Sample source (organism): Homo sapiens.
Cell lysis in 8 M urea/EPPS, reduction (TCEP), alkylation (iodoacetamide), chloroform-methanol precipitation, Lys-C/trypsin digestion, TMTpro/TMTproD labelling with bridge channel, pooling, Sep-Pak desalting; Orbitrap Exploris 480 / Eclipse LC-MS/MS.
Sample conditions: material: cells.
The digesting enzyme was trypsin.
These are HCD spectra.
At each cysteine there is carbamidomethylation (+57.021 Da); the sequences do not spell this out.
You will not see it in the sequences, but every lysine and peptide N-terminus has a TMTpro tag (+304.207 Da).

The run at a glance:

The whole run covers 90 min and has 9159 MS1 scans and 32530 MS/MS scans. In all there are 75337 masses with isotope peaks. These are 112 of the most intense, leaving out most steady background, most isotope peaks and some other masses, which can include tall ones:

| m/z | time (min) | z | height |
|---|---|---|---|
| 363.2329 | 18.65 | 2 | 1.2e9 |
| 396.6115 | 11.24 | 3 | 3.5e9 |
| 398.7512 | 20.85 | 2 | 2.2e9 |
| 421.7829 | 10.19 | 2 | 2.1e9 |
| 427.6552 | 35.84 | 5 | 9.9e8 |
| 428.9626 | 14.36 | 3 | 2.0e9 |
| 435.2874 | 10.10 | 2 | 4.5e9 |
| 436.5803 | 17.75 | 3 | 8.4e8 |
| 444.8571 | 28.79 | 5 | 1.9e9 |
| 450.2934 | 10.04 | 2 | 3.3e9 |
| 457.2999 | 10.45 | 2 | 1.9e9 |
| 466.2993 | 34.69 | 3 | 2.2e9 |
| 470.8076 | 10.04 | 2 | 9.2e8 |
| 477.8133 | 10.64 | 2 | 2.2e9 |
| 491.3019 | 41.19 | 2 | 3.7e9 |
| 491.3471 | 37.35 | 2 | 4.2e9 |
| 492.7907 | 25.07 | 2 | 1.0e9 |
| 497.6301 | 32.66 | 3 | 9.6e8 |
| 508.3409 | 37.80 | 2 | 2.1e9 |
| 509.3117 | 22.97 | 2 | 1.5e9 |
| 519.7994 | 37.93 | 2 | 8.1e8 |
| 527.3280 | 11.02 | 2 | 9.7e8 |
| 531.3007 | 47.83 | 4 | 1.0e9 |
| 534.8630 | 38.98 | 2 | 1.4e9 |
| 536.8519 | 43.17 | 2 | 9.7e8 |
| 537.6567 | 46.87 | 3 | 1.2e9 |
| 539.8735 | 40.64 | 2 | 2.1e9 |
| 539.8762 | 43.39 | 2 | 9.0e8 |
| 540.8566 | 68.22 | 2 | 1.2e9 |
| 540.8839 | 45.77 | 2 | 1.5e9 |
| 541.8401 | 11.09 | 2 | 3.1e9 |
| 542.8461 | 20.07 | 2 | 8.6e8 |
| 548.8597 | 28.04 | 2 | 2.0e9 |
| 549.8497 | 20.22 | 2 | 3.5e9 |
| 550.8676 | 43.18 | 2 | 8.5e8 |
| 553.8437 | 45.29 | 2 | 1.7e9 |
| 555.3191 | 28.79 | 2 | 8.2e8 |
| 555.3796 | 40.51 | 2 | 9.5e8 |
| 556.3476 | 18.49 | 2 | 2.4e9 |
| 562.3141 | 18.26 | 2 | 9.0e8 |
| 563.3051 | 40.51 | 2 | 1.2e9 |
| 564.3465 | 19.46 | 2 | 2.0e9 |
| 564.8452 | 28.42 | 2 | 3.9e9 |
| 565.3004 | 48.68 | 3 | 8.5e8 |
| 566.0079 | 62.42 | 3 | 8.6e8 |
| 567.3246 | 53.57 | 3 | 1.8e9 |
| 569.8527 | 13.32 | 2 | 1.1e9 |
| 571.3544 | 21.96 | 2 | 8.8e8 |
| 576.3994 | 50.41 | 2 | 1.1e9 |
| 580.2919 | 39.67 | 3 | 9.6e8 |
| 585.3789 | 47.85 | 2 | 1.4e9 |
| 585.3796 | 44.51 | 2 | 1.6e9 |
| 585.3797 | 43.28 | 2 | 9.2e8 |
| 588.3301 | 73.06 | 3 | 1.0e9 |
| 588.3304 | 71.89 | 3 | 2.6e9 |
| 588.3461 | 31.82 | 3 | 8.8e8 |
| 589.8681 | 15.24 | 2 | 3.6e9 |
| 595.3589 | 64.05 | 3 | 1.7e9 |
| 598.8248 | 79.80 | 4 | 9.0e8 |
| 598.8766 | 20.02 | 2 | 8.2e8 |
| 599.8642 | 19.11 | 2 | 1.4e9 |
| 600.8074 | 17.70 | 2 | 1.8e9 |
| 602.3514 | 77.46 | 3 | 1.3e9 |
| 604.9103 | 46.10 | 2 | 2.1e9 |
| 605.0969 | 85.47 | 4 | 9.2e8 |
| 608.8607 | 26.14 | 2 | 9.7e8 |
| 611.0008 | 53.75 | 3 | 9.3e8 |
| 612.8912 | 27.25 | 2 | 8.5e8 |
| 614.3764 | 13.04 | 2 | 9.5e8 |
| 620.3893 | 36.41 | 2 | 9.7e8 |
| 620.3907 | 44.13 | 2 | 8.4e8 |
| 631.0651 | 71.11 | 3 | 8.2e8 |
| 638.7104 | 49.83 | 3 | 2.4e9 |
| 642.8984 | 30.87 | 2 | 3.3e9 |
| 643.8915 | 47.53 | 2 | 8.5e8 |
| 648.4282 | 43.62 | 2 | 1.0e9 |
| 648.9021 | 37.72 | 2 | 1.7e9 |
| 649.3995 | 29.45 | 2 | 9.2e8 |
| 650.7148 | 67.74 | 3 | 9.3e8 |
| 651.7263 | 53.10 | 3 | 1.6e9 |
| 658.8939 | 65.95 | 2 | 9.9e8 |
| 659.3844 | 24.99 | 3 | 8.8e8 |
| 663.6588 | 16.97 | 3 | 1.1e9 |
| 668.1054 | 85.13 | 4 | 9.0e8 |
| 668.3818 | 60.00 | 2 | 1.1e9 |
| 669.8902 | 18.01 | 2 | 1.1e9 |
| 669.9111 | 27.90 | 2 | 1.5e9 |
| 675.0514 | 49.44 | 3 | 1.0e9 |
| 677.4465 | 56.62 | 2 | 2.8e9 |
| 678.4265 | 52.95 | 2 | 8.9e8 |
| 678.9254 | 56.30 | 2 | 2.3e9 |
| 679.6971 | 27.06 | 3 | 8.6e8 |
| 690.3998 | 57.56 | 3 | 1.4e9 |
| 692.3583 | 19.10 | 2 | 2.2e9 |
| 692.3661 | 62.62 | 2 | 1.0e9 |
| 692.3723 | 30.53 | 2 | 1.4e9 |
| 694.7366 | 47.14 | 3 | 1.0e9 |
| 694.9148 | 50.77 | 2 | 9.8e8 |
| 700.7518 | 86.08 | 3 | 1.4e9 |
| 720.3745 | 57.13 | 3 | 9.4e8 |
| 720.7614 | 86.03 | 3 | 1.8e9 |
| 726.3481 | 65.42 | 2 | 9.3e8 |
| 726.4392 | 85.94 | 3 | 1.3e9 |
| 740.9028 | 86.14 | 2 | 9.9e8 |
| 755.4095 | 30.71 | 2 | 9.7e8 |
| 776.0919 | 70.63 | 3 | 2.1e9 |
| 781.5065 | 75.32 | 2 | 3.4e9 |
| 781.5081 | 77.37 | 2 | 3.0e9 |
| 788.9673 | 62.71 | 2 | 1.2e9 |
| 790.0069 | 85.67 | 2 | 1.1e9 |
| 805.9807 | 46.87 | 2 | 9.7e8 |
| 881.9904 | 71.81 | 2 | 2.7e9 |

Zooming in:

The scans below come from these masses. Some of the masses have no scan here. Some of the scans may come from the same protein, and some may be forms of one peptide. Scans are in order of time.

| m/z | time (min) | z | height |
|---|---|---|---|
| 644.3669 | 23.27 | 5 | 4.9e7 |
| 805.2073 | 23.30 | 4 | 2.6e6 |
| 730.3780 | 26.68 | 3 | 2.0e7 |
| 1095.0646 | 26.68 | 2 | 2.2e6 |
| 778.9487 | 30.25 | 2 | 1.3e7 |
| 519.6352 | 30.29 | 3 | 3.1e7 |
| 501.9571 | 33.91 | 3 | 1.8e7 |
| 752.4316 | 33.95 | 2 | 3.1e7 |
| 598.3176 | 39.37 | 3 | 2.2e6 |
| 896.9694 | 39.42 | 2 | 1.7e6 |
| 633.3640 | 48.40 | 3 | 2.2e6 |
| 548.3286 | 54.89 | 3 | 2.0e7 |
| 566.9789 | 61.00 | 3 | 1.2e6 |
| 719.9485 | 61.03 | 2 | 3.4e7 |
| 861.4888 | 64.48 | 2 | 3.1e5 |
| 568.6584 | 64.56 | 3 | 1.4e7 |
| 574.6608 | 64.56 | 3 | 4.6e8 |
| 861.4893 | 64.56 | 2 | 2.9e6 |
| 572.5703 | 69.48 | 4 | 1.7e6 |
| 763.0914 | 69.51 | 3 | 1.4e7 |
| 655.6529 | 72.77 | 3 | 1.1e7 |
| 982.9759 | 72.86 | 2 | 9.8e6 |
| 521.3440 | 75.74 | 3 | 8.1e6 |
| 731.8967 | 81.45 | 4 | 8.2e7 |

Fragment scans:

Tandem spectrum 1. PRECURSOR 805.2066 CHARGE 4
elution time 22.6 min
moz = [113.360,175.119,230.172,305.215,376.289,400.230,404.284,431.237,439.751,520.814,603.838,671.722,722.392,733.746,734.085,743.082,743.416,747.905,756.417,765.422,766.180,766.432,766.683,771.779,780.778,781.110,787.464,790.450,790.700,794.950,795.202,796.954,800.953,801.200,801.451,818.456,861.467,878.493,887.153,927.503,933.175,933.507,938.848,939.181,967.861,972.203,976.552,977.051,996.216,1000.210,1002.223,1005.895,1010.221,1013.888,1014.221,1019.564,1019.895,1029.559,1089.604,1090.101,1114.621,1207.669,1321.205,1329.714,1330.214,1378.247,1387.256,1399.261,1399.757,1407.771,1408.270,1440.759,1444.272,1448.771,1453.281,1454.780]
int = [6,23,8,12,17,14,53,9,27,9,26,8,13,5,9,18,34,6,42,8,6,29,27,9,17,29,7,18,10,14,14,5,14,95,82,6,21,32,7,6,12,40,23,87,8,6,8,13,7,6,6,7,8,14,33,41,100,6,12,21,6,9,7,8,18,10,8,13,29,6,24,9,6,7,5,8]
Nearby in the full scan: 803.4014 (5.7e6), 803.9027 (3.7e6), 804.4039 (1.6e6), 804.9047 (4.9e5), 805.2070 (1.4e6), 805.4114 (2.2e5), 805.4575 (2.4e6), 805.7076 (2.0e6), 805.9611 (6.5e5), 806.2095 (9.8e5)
Proposed peptide: VPASQPRPESKPESQIPPQRPQR 0.90
Peak identities: 175.12 y1, 305.22 intact tag, 376.29 a1, 400.23 y3, 404.28 b1, 431.24 y7-NH3(2+), 439.75 y7(2+), 520.81 b7(2+), 603.84 y10(2+), 743.08 b15(3+), 743.42 b15(3+) M+1, 780.78 b16(3+), 781.11 b16(3+) M+1, 787.46 b5, 800.95 parent-NH3(4+), 861.47 y7-NH3, 878.49 y7, 938.85 y22(3+), 976.55 y14(2+), 977.05 y14(2+) M+1, 1089.60 y16(2+), 1090.10 y16(2+) M+1, 1207.67 y18-NH3(2+), 1399.26 y22-NH3(2+), 1399.76 y22-NH3(2+) M+1, 1407.77 y22(2+)

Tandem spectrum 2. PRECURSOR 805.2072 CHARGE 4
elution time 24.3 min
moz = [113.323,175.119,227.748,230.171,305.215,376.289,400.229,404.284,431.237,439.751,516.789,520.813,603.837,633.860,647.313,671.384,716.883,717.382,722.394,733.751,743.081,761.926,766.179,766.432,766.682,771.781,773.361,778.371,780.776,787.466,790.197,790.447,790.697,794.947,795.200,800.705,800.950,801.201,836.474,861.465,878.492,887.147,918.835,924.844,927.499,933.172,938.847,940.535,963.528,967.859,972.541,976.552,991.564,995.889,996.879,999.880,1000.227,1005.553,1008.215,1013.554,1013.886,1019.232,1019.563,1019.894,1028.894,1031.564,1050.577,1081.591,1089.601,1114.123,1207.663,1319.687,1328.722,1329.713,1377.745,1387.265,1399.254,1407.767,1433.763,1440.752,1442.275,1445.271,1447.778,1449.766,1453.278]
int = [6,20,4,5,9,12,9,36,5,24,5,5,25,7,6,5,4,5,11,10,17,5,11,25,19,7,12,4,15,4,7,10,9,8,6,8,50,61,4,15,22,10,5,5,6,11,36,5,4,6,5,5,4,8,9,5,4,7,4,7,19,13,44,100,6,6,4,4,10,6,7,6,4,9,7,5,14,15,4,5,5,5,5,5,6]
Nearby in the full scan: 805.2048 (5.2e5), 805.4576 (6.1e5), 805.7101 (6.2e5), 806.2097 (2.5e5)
The same precursor as scan 1, but 2 min later. The peaks in common include that scan's y3, y7, y7(2+), y10(2+), y14(2+), y16(2+), y22(2+) and y22(3+).
Proposed peptide: VPASQPRPESKPESQIPPQRPQR 0.99
Peak identities: 175.12 y1, 305.22 intact tag, 376.29 a1, 400.23 y3, 404.28 b1, 431.24 y7-NH3(2+), 439.75 y7(2+), 520.81 b7(2+), 603.84 y10(2+), 633.86 b9(2+), 671.38 b13(3+), 716.88 y12(2+), 717.38 y12(2+) M+1, 743.08 b15(3+), 780.78 b16(3+), 787.47 b5, 800.71 parent-H2O(4+), 800.95 parent-NH3(4+), 801.20 parent-NH3(4+) M+1, 861.47 y7-NH3, 878.49 y7, 938.85 y22(3+), 972.54 b21(3+), 976.55 y14(2+), 1089.60 y16(2+), 1114.12 b15(2+), 1207.66 y18-NH3(2+), 1399.25 y22-NH3(2+), 1407.77 y22(2+)

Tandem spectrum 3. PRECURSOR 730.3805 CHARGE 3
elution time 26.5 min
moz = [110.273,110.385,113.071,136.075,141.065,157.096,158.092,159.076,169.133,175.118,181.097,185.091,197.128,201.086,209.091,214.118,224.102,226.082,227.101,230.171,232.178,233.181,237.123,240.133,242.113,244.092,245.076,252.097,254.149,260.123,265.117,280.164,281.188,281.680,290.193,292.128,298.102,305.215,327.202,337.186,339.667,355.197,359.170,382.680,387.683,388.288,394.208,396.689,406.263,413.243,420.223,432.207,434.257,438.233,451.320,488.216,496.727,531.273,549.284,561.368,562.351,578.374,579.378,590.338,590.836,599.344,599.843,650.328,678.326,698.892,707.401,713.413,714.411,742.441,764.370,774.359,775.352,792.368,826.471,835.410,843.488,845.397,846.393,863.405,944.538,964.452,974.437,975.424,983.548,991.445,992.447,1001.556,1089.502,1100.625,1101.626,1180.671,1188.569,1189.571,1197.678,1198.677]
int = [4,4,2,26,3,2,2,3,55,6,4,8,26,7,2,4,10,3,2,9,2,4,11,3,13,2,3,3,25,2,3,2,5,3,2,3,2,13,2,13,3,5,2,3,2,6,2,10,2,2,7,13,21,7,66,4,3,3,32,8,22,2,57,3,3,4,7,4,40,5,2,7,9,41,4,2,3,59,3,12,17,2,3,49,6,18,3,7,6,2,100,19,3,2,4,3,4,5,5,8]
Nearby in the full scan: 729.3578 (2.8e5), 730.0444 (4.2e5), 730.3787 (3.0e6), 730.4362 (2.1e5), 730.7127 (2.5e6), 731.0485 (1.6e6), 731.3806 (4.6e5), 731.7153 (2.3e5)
Proposed peptide: EDENAEPVGTTYQK 0.99
Peak identities: 136.08 immonium Y, 141.07 int(GT-H2O), 157.10 int(VG), 159.08 int(GT), 169.13 int(PV-CO), 197.13 int(PV), 201.09 int(AE), 209.09 int(EP-H2O), 226.08 int(EN-H2O), 227.10 int(EP), 237.12 int(TY-CO), 242.11 int(GTT-H2O), 244.09 int(EN), 245.08 int(DE), 254.15 int(PVG), 260.12 int(GTT), 265.12 int(TY), 281.68 y2-NH3(2+), 290.19 y2(2+), 292.13 int(YQ), 305.22 intact tag, 355.20 int(PVGT), 406.26 a1, 413.24 y4-H2O(2+), 434.26 b1, 451.32 y1, 531.27 b2-H2O, 549.28 b2, 561.37 y2-H2O, 562.35 y2-NH3, 579.38 y2, 590.34 y8-H2O(2+), 590.84 y8-NH3(2+), 599.34 y8(2+), 650.33 a3, 678.33 b3, 742.44 y3, 764.37 a4, 774.36 b4-H2O, 792.37 b4, 835.41 a5, 843.49 y4, 845.40 b5-H2O, 863.41 b5, 944.54 y5, 964.45 a6, 974.44 b6-H2O, 975.42 b6-NH3, 983.55 y6-H2O, 992.45 b6, 1001.56 y6, 1089.50 b7, 1100.63 y7, 1188.57 b8, 1189.57 b8 M+1, 1197.68 y8

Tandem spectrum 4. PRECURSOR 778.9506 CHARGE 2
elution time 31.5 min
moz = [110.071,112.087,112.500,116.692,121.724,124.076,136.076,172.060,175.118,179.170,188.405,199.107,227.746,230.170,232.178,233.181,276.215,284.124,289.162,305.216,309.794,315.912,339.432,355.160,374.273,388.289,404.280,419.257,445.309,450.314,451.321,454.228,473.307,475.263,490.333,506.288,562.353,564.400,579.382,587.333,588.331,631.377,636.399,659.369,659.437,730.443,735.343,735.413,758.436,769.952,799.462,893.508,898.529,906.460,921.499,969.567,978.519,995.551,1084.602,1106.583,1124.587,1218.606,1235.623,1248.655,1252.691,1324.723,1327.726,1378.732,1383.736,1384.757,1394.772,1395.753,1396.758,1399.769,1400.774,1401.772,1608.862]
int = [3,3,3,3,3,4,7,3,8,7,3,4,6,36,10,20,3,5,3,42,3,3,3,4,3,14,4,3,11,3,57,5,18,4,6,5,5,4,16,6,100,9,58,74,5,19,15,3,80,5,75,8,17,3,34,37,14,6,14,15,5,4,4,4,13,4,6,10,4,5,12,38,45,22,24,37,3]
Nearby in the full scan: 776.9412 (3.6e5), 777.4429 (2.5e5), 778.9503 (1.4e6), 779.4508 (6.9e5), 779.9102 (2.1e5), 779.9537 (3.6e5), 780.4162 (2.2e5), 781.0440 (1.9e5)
Proposed peptide: PADAVYGQK 0.99
Peak identities: 136.08 immonium Y, 305.22 intact tag, 374.27 a1, 445.31 a2, 451.32 y1, 473.31 b2, 562.35 y2-NH3, 579.38 y2, 588.33 b3, 631.38 a4, 636.40 y3, 659.37 b4, 730.44 a5, 758.44 b5, 769.95 parent-H2O(2+), 799.46 y4, 893.51 a6, 898.53 y5, 921.50 b6, 969.57 y6, 978.52 b7, 1084.60 y7, 1106.58 b8

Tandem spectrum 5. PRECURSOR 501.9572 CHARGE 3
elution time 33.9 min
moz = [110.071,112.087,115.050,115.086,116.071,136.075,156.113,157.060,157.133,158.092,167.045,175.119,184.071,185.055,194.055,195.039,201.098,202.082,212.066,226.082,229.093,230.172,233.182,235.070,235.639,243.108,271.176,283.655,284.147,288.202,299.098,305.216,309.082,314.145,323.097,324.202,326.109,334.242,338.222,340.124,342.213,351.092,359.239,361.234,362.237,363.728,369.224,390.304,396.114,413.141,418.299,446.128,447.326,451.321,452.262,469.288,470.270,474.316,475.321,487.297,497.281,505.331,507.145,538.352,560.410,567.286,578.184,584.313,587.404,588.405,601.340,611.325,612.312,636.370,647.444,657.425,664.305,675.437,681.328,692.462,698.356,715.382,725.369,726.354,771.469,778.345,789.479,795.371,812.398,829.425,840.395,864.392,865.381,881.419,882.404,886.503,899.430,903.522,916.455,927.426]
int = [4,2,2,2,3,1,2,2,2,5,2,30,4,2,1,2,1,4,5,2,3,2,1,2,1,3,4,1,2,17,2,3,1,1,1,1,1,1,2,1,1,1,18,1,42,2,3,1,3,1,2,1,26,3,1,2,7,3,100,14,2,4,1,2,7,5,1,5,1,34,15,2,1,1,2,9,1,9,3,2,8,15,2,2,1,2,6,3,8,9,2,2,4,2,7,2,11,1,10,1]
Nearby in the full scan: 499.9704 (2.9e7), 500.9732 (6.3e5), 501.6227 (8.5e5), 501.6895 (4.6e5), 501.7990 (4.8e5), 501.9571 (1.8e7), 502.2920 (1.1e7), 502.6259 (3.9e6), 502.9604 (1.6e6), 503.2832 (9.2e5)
Proposed peptide: GLLSNNNQALR 0.99
Peak identities: 112.09 immonium R-NH3, 158.09 y1-NH3, 175.12 y1, 184.07 int(SN-H2O), 201.10 int(NN-CO), 202.08 int(SN), 229.09 int(NN), 235.64 y4-NH3(2+), 243.11 int(NQ), 271.18 y2-NH3, 288.20 y2, 305.22 intact tag, 314.15 int(NQA), 334.24 a1, 342.21 y3-NH3, 359.24 y3, 362.24 b1, 447.33 a2, 469.29 y4-H2O, 470.27 y4-NH3, 475.32 b2, 487.30 y4, 560.41 a3, 584.31 y5-NH3, 588.41 b3, 601.34 y5, 647.44 a4, 657.43 b4-H2O, 675.44 b4, 698.36 y6-NH3, 715.38 y6, 771.47 b5-H2O, 789.48 b5, 812.40 y7-NH3, 829.43 y7, 886.50 b6-NH3, 899.43 y8-NH3, 903.52 b6, 916.46 y8

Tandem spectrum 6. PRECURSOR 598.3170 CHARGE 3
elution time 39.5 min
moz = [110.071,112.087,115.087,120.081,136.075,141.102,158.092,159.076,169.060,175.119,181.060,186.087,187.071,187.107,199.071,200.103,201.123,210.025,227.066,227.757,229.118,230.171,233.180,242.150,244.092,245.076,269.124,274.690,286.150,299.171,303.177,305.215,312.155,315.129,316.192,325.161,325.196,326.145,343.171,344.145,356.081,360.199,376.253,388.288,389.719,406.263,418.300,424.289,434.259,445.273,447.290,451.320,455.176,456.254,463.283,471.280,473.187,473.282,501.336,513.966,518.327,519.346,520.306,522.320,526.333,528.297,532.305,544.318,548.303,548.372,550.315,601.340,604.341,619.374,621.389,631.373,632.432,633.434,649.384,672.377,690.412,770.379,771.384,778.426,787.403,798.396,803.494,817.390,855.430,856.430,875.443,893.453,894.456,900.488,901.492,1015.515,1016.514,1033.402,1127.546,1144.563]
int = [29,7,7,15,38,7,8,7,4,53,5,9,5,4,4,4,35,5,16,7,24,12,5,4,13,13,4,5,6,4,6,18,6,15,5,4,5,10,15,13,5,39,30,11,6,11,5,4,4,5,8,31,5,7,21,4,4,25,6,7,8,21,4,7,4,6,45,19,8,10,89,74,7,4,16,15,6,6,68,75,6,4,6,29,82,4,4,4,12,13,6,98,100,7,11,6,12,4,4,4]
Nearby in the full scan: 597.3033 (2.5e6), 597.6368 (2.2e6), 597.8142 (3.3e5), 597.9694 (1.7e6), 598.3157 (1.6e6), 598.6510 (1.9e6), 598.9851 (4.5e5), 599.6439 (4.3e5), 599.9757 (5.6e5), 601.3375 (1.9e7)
Proposed peptide: ASSVEDIDAGAIGQR 0.99
Peak identities: 112.09 immonium R-NH3, 158.09 y1-NH3, 159.08 int(DA-CO), 175.12 y1, 186.09 int(GQ), 187.07 int(DA), 187.11 int(SV), 200.10 int(AGA), 201.12 int(VE-CO), 227.07 int(ED-H2O), 229.12 int(VE), 242.15 int(GAI), 244.09 int(DAG), 245.08 int(ED), 286.15 y2-NH3, 299.17 int(IGQ), 303.18 y2, 305.22 intact tag, 315.13 int(DAGA), 343.17 y3-NH3, 344.15 int(VED), 360.20 y3, 376.25 b1, 445.27 b2-H2O, 456.25 y4-NH3, 463.28 b2, 473.19 int(EDID), 473.28 y4, 522.32 a3, 532.31 b3-H2O, 544.32 y5, 550.32 b3, 601.34 y6, 621.39 a4, 631.37 b4-H2O, 649.38 b4, 672.38 y7, 770.38 y8-NH3, 778.43 b5, 787.40 y8, 875.44 b6-H2O, 893.45 b6, 894.46 b6 M+1, 900.49 y9, 1015.52 y10, 1144.56 y11

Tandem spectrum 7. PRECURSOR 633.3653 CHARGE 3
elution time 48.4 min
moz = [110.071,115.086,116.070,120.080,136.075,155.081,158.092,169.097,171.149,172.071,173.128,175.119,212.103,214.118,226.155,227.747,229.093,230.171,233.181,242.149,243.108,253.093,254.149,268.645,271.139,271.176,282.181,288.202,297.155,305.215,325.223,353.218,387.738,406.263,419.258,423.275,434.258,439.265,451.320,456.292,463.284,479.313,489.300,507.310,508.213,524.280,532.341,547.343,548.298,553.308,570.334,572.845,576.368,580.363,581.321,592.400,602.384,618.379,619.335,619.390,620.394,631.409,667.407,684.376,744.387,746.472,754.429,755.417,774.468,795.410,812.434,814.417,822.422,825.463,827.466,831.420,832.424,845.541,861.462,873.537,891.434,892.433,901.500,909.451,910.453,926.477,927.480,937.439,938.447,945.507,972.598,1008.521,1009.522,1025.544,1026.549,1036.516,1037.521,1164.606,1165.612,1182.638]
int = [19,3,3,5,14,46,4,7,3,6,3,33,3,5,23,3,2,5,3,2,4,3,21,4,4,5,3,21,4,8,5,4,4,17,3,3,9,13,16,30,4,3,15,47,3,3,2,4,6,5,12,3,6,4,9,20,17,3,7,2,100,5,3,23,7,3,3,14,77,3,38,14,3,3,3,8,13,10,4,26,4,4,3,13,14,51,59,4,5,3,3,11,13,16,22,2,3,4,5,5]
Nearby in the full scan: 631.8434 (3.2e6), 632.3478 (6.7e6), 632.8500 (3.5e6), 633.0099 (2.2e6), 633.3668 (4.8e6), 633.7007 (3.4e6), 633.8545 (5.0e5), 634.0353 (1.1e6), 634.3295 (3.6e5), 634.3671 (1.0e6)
Proposed peptide: TTLPGVVNGANNPAIR 0.99
Peak identities: 155.08 int(PG), 158.09 y1-NH3, 169.10 int(PA), 172.07 int(NG), 175.12 y1, 212.10 int(NP), 214.12 int(VN), 229.09 int(NN), 243.11 int(NGA), 254.15 int(PGV), 271.14 int(VNG), 271.18 y2-NH3, 282.18 int(PAI), 288.20 y2, 305.22 intact tag, 353.22 int(PGVV), 406.26 b1, 439.27 y4-NH3, 456.29 y4, 479.31 a2, 489.30 b2-H2O, 507.31 b2, 524.28 int(PGVVNG), 553.31 y5-NH3, 570.33 y5, 592.40 a3, 602.38 b3-H2O, 620.39 b3, 684.38 y6, 746.47 a5, 755.42 y7, 774.47 b5, 795.41 y8-NH3, 812.43 y8, 845.54 a6, 873.54 b6, 909.45 y9-NH3, 910.45 y9-NH3 M+1, 926.48 y9, 927.48 y9 M+1, 972.60 b7, 1008.52 y10-NH3, 1009.52 y10-NH3 M+1, 1025.54 y10, 1164.61 y12-NH3, 1165.61 y12-NH3 M+1

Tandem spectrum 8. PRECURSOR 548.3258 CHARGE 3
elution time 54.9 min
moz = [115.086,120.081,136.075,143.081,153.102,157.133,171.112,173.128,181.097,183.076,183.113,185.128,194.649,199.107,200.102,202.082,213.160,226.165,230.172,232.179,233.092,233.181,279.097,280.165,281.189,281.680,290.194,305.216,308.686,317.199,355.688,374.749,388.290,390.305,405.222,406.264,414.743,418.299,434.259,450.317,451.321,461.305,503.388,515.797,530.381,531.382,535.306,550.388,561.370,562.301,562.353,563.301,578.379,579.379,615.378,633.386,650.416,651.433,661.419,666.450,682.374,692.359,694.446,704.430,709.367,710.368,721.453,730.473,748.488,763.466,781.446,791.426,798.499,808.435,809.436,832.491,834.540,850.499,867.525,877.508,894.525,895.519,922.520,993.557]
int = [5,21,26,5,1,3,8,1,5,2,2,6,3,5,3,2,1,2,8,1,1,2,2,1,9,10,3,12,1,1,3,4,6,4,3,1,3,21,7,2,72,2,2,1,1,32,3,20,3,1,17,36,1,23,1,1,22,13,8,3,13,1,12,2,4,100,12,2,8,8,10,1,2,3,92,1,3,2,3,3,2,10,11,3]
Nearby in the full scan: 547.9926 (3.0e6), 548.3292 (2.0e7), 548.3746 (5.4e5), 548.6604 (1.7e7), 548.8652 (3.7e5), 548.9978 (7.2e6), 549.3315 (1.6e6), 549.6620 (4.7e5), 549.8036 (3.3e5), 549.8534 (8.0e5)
Proposed peptide: EEFVLAAQK 0.99
Peak identities: 115.09 int(AA-CO), 120.08 immonium F, 143.08 int(AA), 157.13 int(LA-CO), 185.13 int(LA), 200.10 int(AQ), 213.16 int(VL), 226.17 y1(2+), 281.68 y2-NH3(2+), 290.19 y2(2+), 305.22 intact tag, 317.20 y3-NH3(2+), 406.26 a1, 434.26 b1, 451.32 y1, 535.31 a2, 561.37 y2-H2O, 562.35 y2-NH3, 563.30 b2, 579.38 y2, 633.39 y3-NH3, 650.42 y3, 682.37 a3, 692.36 b3-H2O, 704.43 y4-NH3, 710.37 b3, 721.45 y4, 781.45 a4, 791.43 b4-H2O, 809.44 b4, 834.54 y5, 894.53 a5, 922.52 b5, 993.56 b6

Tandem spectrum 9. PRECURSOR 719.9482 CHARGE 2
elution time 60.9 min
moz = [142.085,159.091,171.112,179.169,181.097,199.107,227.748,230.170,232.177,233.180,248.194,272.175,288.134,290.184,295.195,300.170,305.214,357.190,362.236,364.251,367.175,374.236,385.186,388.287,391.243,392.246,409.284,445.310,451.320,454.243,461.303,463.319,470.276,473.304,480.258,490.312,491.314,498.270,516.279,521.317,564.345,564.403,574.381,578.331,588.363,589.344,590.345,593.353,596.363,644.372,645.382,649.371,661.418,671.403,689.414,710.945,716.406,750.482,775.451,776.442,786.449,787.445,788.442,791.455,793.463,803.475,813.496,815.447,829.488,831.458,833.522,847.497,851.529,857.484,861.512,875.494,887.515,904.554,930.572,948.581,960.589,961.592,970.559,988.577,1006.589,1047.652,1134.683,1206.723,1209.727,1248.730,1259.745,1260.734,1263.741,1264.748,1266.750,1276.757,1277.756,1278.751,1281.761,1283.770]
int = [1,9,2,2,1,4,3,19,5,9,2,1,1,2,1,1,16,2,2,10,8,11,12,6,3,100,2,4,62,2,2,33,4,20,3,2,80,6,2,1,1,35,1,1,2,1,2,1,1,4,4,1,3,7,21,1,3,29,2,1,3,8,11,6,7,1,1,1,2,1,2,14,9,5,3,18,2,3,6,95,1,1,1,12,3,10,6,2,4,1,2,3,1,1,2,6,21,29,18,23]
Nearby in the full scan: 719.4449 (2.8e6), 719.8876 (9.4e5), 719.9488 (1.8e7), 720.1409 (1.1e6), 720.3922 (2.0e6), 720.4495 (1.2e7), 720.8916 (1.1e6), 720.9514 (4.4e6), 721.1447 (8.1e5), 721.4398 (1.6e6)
Proposed peptide: SVPTWLK 0.99
Peak identities: 159.09 immonium W, 171.11 int(PT-CO), 181.10 int(PT-H2O), 199.11 int(PT), 272.18 int(WL-CO), 288.13 int(TW), 300.17 int(WL), 305.21 intact tag, 364.25 a1, 367.18 int(PTW-H2O), 385.19 int(PTW), 392.25 b1, 451.32 y1, 463.32 a2, 473.30 b2-H2O, 491.31 b2, 498.27 int(PTWL), 564.40 y2, 588.36 b3, 661.42 a4, 671.40 b4-H2O, 689.41 b4, 710.95 parent-H2O(2+), 750.48 y3, 833.52 y4-H2O, 847.50 a5, 851.53 y4, 857.48 b5-H2O, 875.49 b5, 930.57 y5-H2O, 948.58 y5, 960.59 a6, 961.59 a6 M+1, 970.56 b6-H2O, 988.58 b6, 1047.65 y6

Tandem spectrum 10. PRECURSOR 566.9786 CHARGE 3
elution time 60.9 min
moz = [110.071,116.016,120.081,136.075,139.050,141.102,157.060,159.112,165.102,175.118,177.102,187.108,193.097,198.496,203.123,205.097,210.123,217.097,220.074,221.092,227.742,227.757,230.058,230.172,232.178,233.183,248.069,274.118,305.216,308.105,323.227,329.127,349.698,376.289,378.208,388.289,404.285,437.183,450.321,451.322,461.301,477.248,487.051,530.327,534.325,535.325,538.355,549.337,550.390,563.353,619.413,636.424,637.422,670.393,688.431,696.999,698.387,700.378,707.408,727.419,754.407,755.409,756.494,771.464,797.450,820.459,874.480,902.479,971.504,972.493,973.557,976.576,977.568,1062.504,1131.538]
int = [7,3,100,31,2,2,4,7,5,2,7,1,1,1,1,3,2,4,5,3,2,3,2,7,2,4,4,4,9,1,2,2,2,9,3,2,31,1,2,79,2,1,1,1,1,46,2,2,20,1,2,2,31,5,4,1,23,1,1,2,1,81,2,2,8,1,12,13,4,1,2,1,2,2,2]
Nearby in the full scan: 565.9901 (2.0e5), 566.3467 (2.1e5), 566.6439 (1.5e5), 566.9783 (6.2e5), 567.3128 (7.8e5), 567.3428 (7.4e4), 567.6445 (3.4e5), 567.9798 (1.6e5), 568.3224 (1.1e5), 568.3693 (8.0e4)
Proposed peptide: VMYGFCSVK 0.99
Peak identities: 120.08 immonium F, 136.08 immonium Y, 159.11 int(SV-CO), 177.10 int(GF-CO), 187.11 int(SV), 193.10 int(YG-CO), 205.10 int(GF), 220.07 int(CS-CO), 221.09 int(YG), 230.06 int(CS-H2O), 248.07 int(CS), 305.22 intact tag, 308.11 int(FC), 376.29 a1, 404.29 b1, 451.32 y1, 535.33 b2, 550.39 y2, 619.41 y3-H2O, 637.42 y3, 670.39 a3, 698.39 b3, 727.42 a4, 755.41 b4, 797.45 y4, 874.48 a5, 902.48 b5, 1062.50 b6, 1131.54 b7-H2O

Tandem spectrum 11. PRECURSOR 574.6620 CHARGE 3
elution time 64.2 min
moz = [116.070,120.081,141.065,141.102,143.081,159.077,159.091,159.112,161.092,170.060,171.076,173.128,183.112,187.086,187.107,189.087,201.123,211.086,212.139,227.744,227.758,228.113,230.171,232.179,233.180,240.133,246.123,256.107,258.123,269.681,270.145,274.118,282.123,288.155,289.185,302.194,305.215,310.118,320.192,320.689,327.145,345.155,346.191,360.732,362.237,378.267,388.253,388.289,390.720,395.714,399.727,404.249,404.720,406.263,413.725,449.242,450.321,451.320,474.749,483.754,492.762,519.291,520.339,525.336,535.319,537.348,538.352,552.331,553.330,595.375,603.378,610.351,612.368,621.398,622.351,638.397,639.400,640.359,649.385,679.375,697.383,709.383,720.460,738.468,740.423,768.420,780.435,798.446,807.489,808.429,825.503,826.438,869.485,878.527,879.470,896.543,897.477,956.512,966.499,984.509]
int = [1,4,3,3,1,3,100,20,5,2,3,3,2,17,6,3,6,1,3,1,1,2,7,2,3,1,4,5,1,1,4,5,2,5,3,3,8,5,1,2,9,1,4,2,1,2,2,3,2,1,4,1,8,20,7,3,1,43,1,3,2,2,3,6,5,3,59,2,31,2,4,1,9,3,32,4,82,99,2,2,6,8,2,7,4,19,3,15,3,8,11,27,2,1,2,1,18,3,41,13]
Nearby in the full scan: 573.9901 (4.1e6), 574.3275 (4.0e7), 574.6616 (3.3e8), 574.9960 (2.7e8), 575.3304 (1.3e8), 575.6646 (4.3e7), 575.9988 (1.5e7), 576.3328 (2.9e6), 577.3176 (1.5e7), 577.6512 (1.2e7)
Proposed peptide: TFSWASVTSK 0.99
Peak identities: 120.08 immonium F, 141.07 int(AS-H2O), 159.08 int(AS), 159.09 immonium W, 159.11 int(SV-CO), 161.09 int(TS-CO), 171.08 int(TS-H2O), 173.13 int(VT-CO), 183.11 int(VT-H2O), 187.11 int(SV), 189.09 int(TS), 201.12 int(VT), 246.12 int(SW-CO), 256.11 int(SW-H2O), 258.12 int(WA), 269.68 y2(2+), 270.15 int(SVT-H2O), 274.12 int(SW), 288.16 int(SVT), 305.22 intact tag, 327.15 int(SWA-H2O), 345.16 int(SWA), 360.73 y4-H2O(2+), 378.27 a1, 404.25 y5-H2O(2+), 406.26 b1, 451.32 y1, 520.34 y2-H2O, 525.34 a2, 535.32 b2-H2O, 538.35 y2, 553.33 b2, 612.37 a3, 621.40 y3-H2O, 622.35 b3-H2O, 639.40 y3, 640.36 b3, 720.46 y4-H2O, 738.47 y4, 798.45 a4, 807.49 y5-H2O, 808.43 b4-H2O, 825.50 y5, 826.44 b4, 869.49 a5, 878.53 y6-H2O, 879.47 b5-H2O, 896.54 y6, 897.48 b5, 956.51 a6, 966.50 b6-H2O, 984.51 b6

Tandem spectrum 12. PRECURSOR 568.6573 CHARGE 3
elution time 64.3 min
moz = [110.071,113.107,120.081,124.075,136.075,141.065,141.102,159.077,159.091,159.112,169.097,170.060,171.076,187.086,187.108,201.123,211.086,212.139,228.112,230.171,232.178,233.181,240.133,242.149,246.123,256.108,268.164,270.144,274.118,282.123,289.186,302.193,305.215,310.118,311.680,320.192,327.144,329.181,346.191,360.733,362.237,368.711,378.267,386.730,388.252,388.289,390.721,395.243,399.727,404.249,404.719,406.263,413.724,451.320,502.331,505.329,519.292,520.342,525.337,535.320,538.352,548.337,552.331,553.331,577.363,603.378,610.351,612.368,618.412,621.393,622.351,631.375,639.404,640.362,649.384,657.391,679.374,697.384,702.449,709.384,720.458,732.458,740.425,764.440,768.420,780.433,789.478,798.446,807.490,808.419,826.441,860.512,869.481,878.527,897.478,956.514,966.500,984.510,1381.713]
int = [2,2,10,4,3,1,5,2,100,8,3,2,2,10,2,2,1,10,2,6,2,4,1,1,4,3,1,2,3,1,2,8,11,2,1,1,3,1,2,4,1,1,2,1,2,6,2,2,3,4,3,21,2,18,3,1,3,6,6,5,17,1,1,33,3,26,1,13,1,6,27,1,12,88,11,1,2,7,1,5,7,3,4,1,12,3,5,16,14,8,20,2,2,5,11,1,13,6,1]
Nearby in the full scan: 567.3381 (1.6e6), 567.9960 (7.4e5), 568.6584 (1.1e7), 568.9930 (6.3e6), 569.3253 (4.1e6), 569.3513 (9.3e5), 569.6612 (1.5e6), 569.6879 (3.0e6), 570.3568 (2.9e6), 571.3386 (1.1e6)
Relative to scan 11, the neutral mass is about 18.01 Da lighter. Shared peaks include scan 11's b1, b2, b3, b4, b5, b6, y1 and y2. Moved by the same mass: scan 11's y3 to 621.39, y4 to 720.46, y5 to 807.49, y6 to 878.53.
Proposed peptide: TFSWASVT(-18.01)SK 0.65; TFSWASVTS(-18.01)K 0.20
Peak identities under the best match: 120.08 immonium F, 141.07 int(AS-H2O), 159.08 int(AS), 159.09 immonium W, 159.11 int(SV-CO), 169.10 int(SV-H2O), 171.08 int(T(-18.01)S), 187.11 int(SV), 246.12 int(SW-CO), 256.11 int(SW-H2O), 270.14 int(SVT(-18.01)), 274.12 int(SW), 302.19 y3-H2O(2+), 305.22 intact tag, 360.73 y4(2+), 378.27 a1, 395.24 y5-H2O(2+), 404.25 y5(2+), 406.26 b1, 451.32 y1, 520.34 y2-H2O, 525.34 a2, 535.32 b2-H2O, 538.35 y2, 553.33 b2, 603.38 y3-H2O, 612.37 a3, 621.39 y3, 622.35 b3-H2O, 640.36 b3, 702.45 y4-H2O, 720.46 y4, 789.48 y5-H2O, 798.45 a4, 807.49 y5, 826.44 b4, 860.51 y6-H2O, 869.48 a5, 878.53 y6, 897.48 b5, 956.51 a6, 966.50 b6-H2O, 984.51 b6

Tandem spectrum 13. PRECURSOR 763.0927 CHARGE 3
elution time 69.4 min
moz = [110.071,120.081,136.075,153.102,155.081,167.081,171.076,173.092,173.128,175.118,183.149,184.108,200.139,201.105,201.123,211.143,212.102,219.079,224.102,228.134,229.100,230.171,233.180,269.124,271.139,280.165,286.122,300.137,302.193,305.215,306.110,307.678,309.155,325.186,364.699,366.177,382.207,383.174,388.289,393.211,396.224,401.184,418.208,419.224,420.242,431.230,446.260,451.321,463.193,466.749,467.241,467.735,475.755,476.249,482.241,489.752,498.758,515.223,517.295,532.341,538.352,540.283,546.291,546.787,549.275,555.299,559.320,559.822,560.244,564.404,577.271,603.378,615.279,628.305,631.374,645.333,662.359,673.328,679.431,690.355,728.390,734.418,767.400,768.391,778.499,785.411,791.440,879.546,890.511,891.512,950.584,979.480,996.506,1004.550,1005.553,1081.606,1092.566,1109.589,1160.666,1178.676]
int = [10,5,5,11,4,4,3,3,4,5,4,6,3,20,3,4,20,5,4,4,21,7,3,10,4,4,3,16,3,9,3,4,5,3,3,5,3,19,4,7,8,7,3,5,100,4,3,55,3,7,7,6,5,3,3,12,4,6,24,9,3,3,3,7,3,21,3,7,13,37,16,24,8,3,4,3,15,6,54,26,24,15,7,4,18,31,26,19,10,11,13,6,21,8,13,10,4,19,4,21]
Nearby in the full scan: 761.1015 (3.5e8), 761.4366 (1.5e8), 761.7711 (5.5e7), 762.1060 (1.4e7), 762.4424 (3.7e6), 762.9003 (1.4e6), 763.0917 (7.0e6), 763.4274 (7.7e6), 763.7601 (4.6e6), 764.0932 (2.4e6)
Proposed peptide: DPPNGPNLPMATVDIK 0.99
Peak identities: 155.08 int(GP), 173.09 int(AT), 173.13 int(TV-CO), 183.15 int(LP-CO), 184.11 int(PN-CO), 200.14 int(NL-CO), 201.11 int(PM-CO), 201.12 int(TV), 211.14 int(LP), 212.10 int(PN), 228.13 int(NL), 229.10 int(PM), 269.12 int(PNG), 300.14 int(PMA), 305.22 intact tag, 309.16 int(PPN), 325.19 int(PNL), 366.18 int(PPNG), 382.21 int(GPNL), 401.18 int(PMAT), 420.24 b1, 451.32 y1, 517.30 b2, 564.40 y2, 577.27 int(PPNGPN), 615.28 int(PMATVD), 679.43 y3, 728.39 b4, 767.40 b5-H2O, 768.39 b5-NH3, 778.50 y4, 785.41 b5, 879.55 y5, 950.58 y6, 979.48 b7-NH3, 996.51 b7, 1092.57 b8-NH3, 1109.59 b8, 1160.67 y8-H2O, 1178.68 y8

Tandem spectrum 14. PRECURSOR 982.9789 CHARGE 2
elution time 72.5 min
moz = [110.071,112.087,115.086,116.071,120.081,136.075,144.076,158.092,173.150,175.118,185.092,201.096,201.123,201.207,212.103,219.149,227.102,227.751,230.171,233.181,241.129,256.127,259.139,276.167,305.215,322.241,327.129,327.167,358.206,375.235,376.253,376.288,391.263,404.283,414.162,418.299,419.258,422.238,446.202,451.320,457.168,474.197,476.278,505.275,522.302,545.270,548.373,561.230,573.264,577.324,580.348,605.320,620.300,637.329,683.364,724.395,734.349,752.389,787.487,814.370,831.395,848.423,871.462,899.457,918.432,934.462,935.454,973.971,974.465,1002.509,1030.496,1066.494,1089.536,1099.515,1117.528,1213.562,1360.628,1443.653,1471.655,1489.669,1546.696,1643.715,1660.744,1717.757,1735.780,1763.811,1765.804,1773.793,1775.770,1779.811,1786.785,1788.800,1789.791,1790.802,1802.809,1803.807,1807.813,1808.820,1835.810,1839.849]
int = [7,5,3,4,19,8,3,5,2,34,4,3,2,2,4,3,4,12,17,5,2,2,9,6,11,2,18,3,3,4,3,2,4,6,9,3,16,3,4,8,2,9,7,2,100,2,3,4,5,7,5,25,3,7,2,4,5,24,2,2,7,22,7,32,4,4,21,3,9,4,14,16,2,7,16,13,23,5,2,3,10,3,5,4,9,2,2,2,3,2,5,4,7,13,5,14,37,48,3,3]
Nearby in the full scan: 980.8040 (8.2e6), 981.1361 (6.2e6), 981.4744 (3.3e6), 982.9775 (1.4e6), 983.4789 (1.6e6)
Proposed peptide: NGEFFMSPNDFVTR 0.99
Peak identities: 112.09 immonium R-NH3, 120.08 immonium F, 158.09 y1-NH3, 175.12 y1, 185.09 int(SP), 201.12 int(VT), 212.10 int(PN), 259.14 y2-NH3, 276.17 y2, 305.22 intact tag, 327.13 int(PND), 358.21 y3-NH3, 375.24 y3, 391.26 a1, 414.16 int(SPND), 419.26 b1, 474.20 int(PNDF), 476.28 b2, 505.28 y4-NH3, 522.30 y4, 573.26 int(PNDFV), 577.32 a3, 605.32 b3, 620.30 y5-NH3, 637.33 y5, 724.40 a4, 734.35 y6-NH3, 752.39 b4, 831.40 y7-NH3, 848.42 y7, 871.46 a5, 899.46 b5, 918.43 y8-NH3, 935.45 y8, 973.97 parent-H2O(2+), 974.47 parent-NH3(2+), 1030.50 b6, 1066.49 y9, 1089.54 a7, 1099.52 b7-H2O, 1117.53 b7, 1213.56 y10, 1360.63 y11, 1443.65 b10, 1471.66 y12-H2O, 1489.67 y12, 1546.70 y13, 1773.79 b13-NH3

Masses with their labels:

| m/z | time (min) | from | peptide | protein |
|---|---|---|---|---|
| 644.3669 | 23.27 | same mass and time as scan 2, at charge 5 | VPASQPRPESKPESQIPPQRPQR | G3BP1 |
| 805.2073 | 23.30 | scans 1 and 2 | VPASQPRPESKPESQIPPQRPQR | G3BP1 |
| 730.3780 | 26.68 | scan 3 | EDENAEPVGTTYQK | DBN1 |
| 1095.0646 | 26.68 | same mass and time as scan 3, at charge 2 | EDENAEPVGTTYQK | DBN1 |
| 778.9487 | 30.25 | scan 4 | PADAVYGQK | G3BP1 |
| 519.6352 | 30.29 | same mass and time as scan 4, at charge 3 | PADAVYGQK | G3BP1 |
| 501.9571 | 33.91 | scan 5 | GLLSNNNQALR | G3BP1 |
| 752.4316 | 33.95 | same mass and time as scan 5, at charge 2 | GLLSNNNQALR | G3BP1 |
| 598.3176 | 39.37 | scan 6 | ASSVEDIDAGAIGQR | DBN1 |
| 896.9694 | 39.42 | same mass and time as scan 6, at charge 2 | ASSVEDIDAGAIGQR | DBN1 |
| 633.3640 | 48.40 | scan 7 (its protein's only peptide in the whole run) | TTLPGVVNGANNPAIR | SMPDL3B (rests on one peptide) |
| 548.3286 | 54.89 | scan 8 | EEFVLAAQK | SLC25A13 |
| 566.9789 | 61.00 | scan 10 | VMYGFCSVK | DBN1 |
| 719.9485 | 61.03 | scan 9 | SVPTWLK | RPS13 |
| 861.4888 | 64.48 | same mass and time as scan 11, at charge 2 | TFSWASVTSK | G3BP1 |
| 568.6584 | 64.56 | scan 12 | TFSWASVT(-18.01)SK (site uncertain) | G3BP1 |
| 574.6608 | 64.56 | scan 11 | TFSWASVTSK | G3BP1 |
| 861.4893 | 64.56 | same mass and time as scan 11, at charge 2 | TFSWASVTSK | G3BP1 |
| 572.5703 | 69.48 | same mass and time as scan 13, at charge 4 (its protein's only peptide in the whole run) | DPPNGPNLPMATVDIK | WASL (rests on one peptide) |
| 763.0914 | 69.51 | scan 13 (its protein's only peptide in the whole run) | DPPNGPNLPMATVDIK | WASL (rests on one peptide) |
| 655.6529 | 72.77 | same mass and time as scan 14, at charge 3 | NGEFFMSPNDFVTR | SLC25A13 |
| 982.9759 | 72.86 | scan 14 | NGEFFMSPNDFVTR | SLC25A13 |
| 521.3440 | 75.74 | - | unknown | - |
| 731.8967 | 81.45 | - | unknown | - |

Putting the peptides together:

- Scans 1, 2, 4, 5, 11 and 12: 4 peptides of Ras GTPase-activating protein-binding protein 1 (G3BP1, Q13283). These scans cover residues 51-59, 96-106, 248-257 and 277-299 of its 466 residues.
- Scans 3, 6 and 10: 3 peptides of Drebrin (DBN1, Q16643). These scans cover residues 63-71, 118-132 and 152-165 of its 649 residues.
- Scans 8 and 14: 2 peptides of Electrogenic aspartate/glutamate antiporter SLC25A13, mitochondrial (SLC25A13, Q9UJS0). These scans cover residues 30-43 and 252-260 of its 675 residues.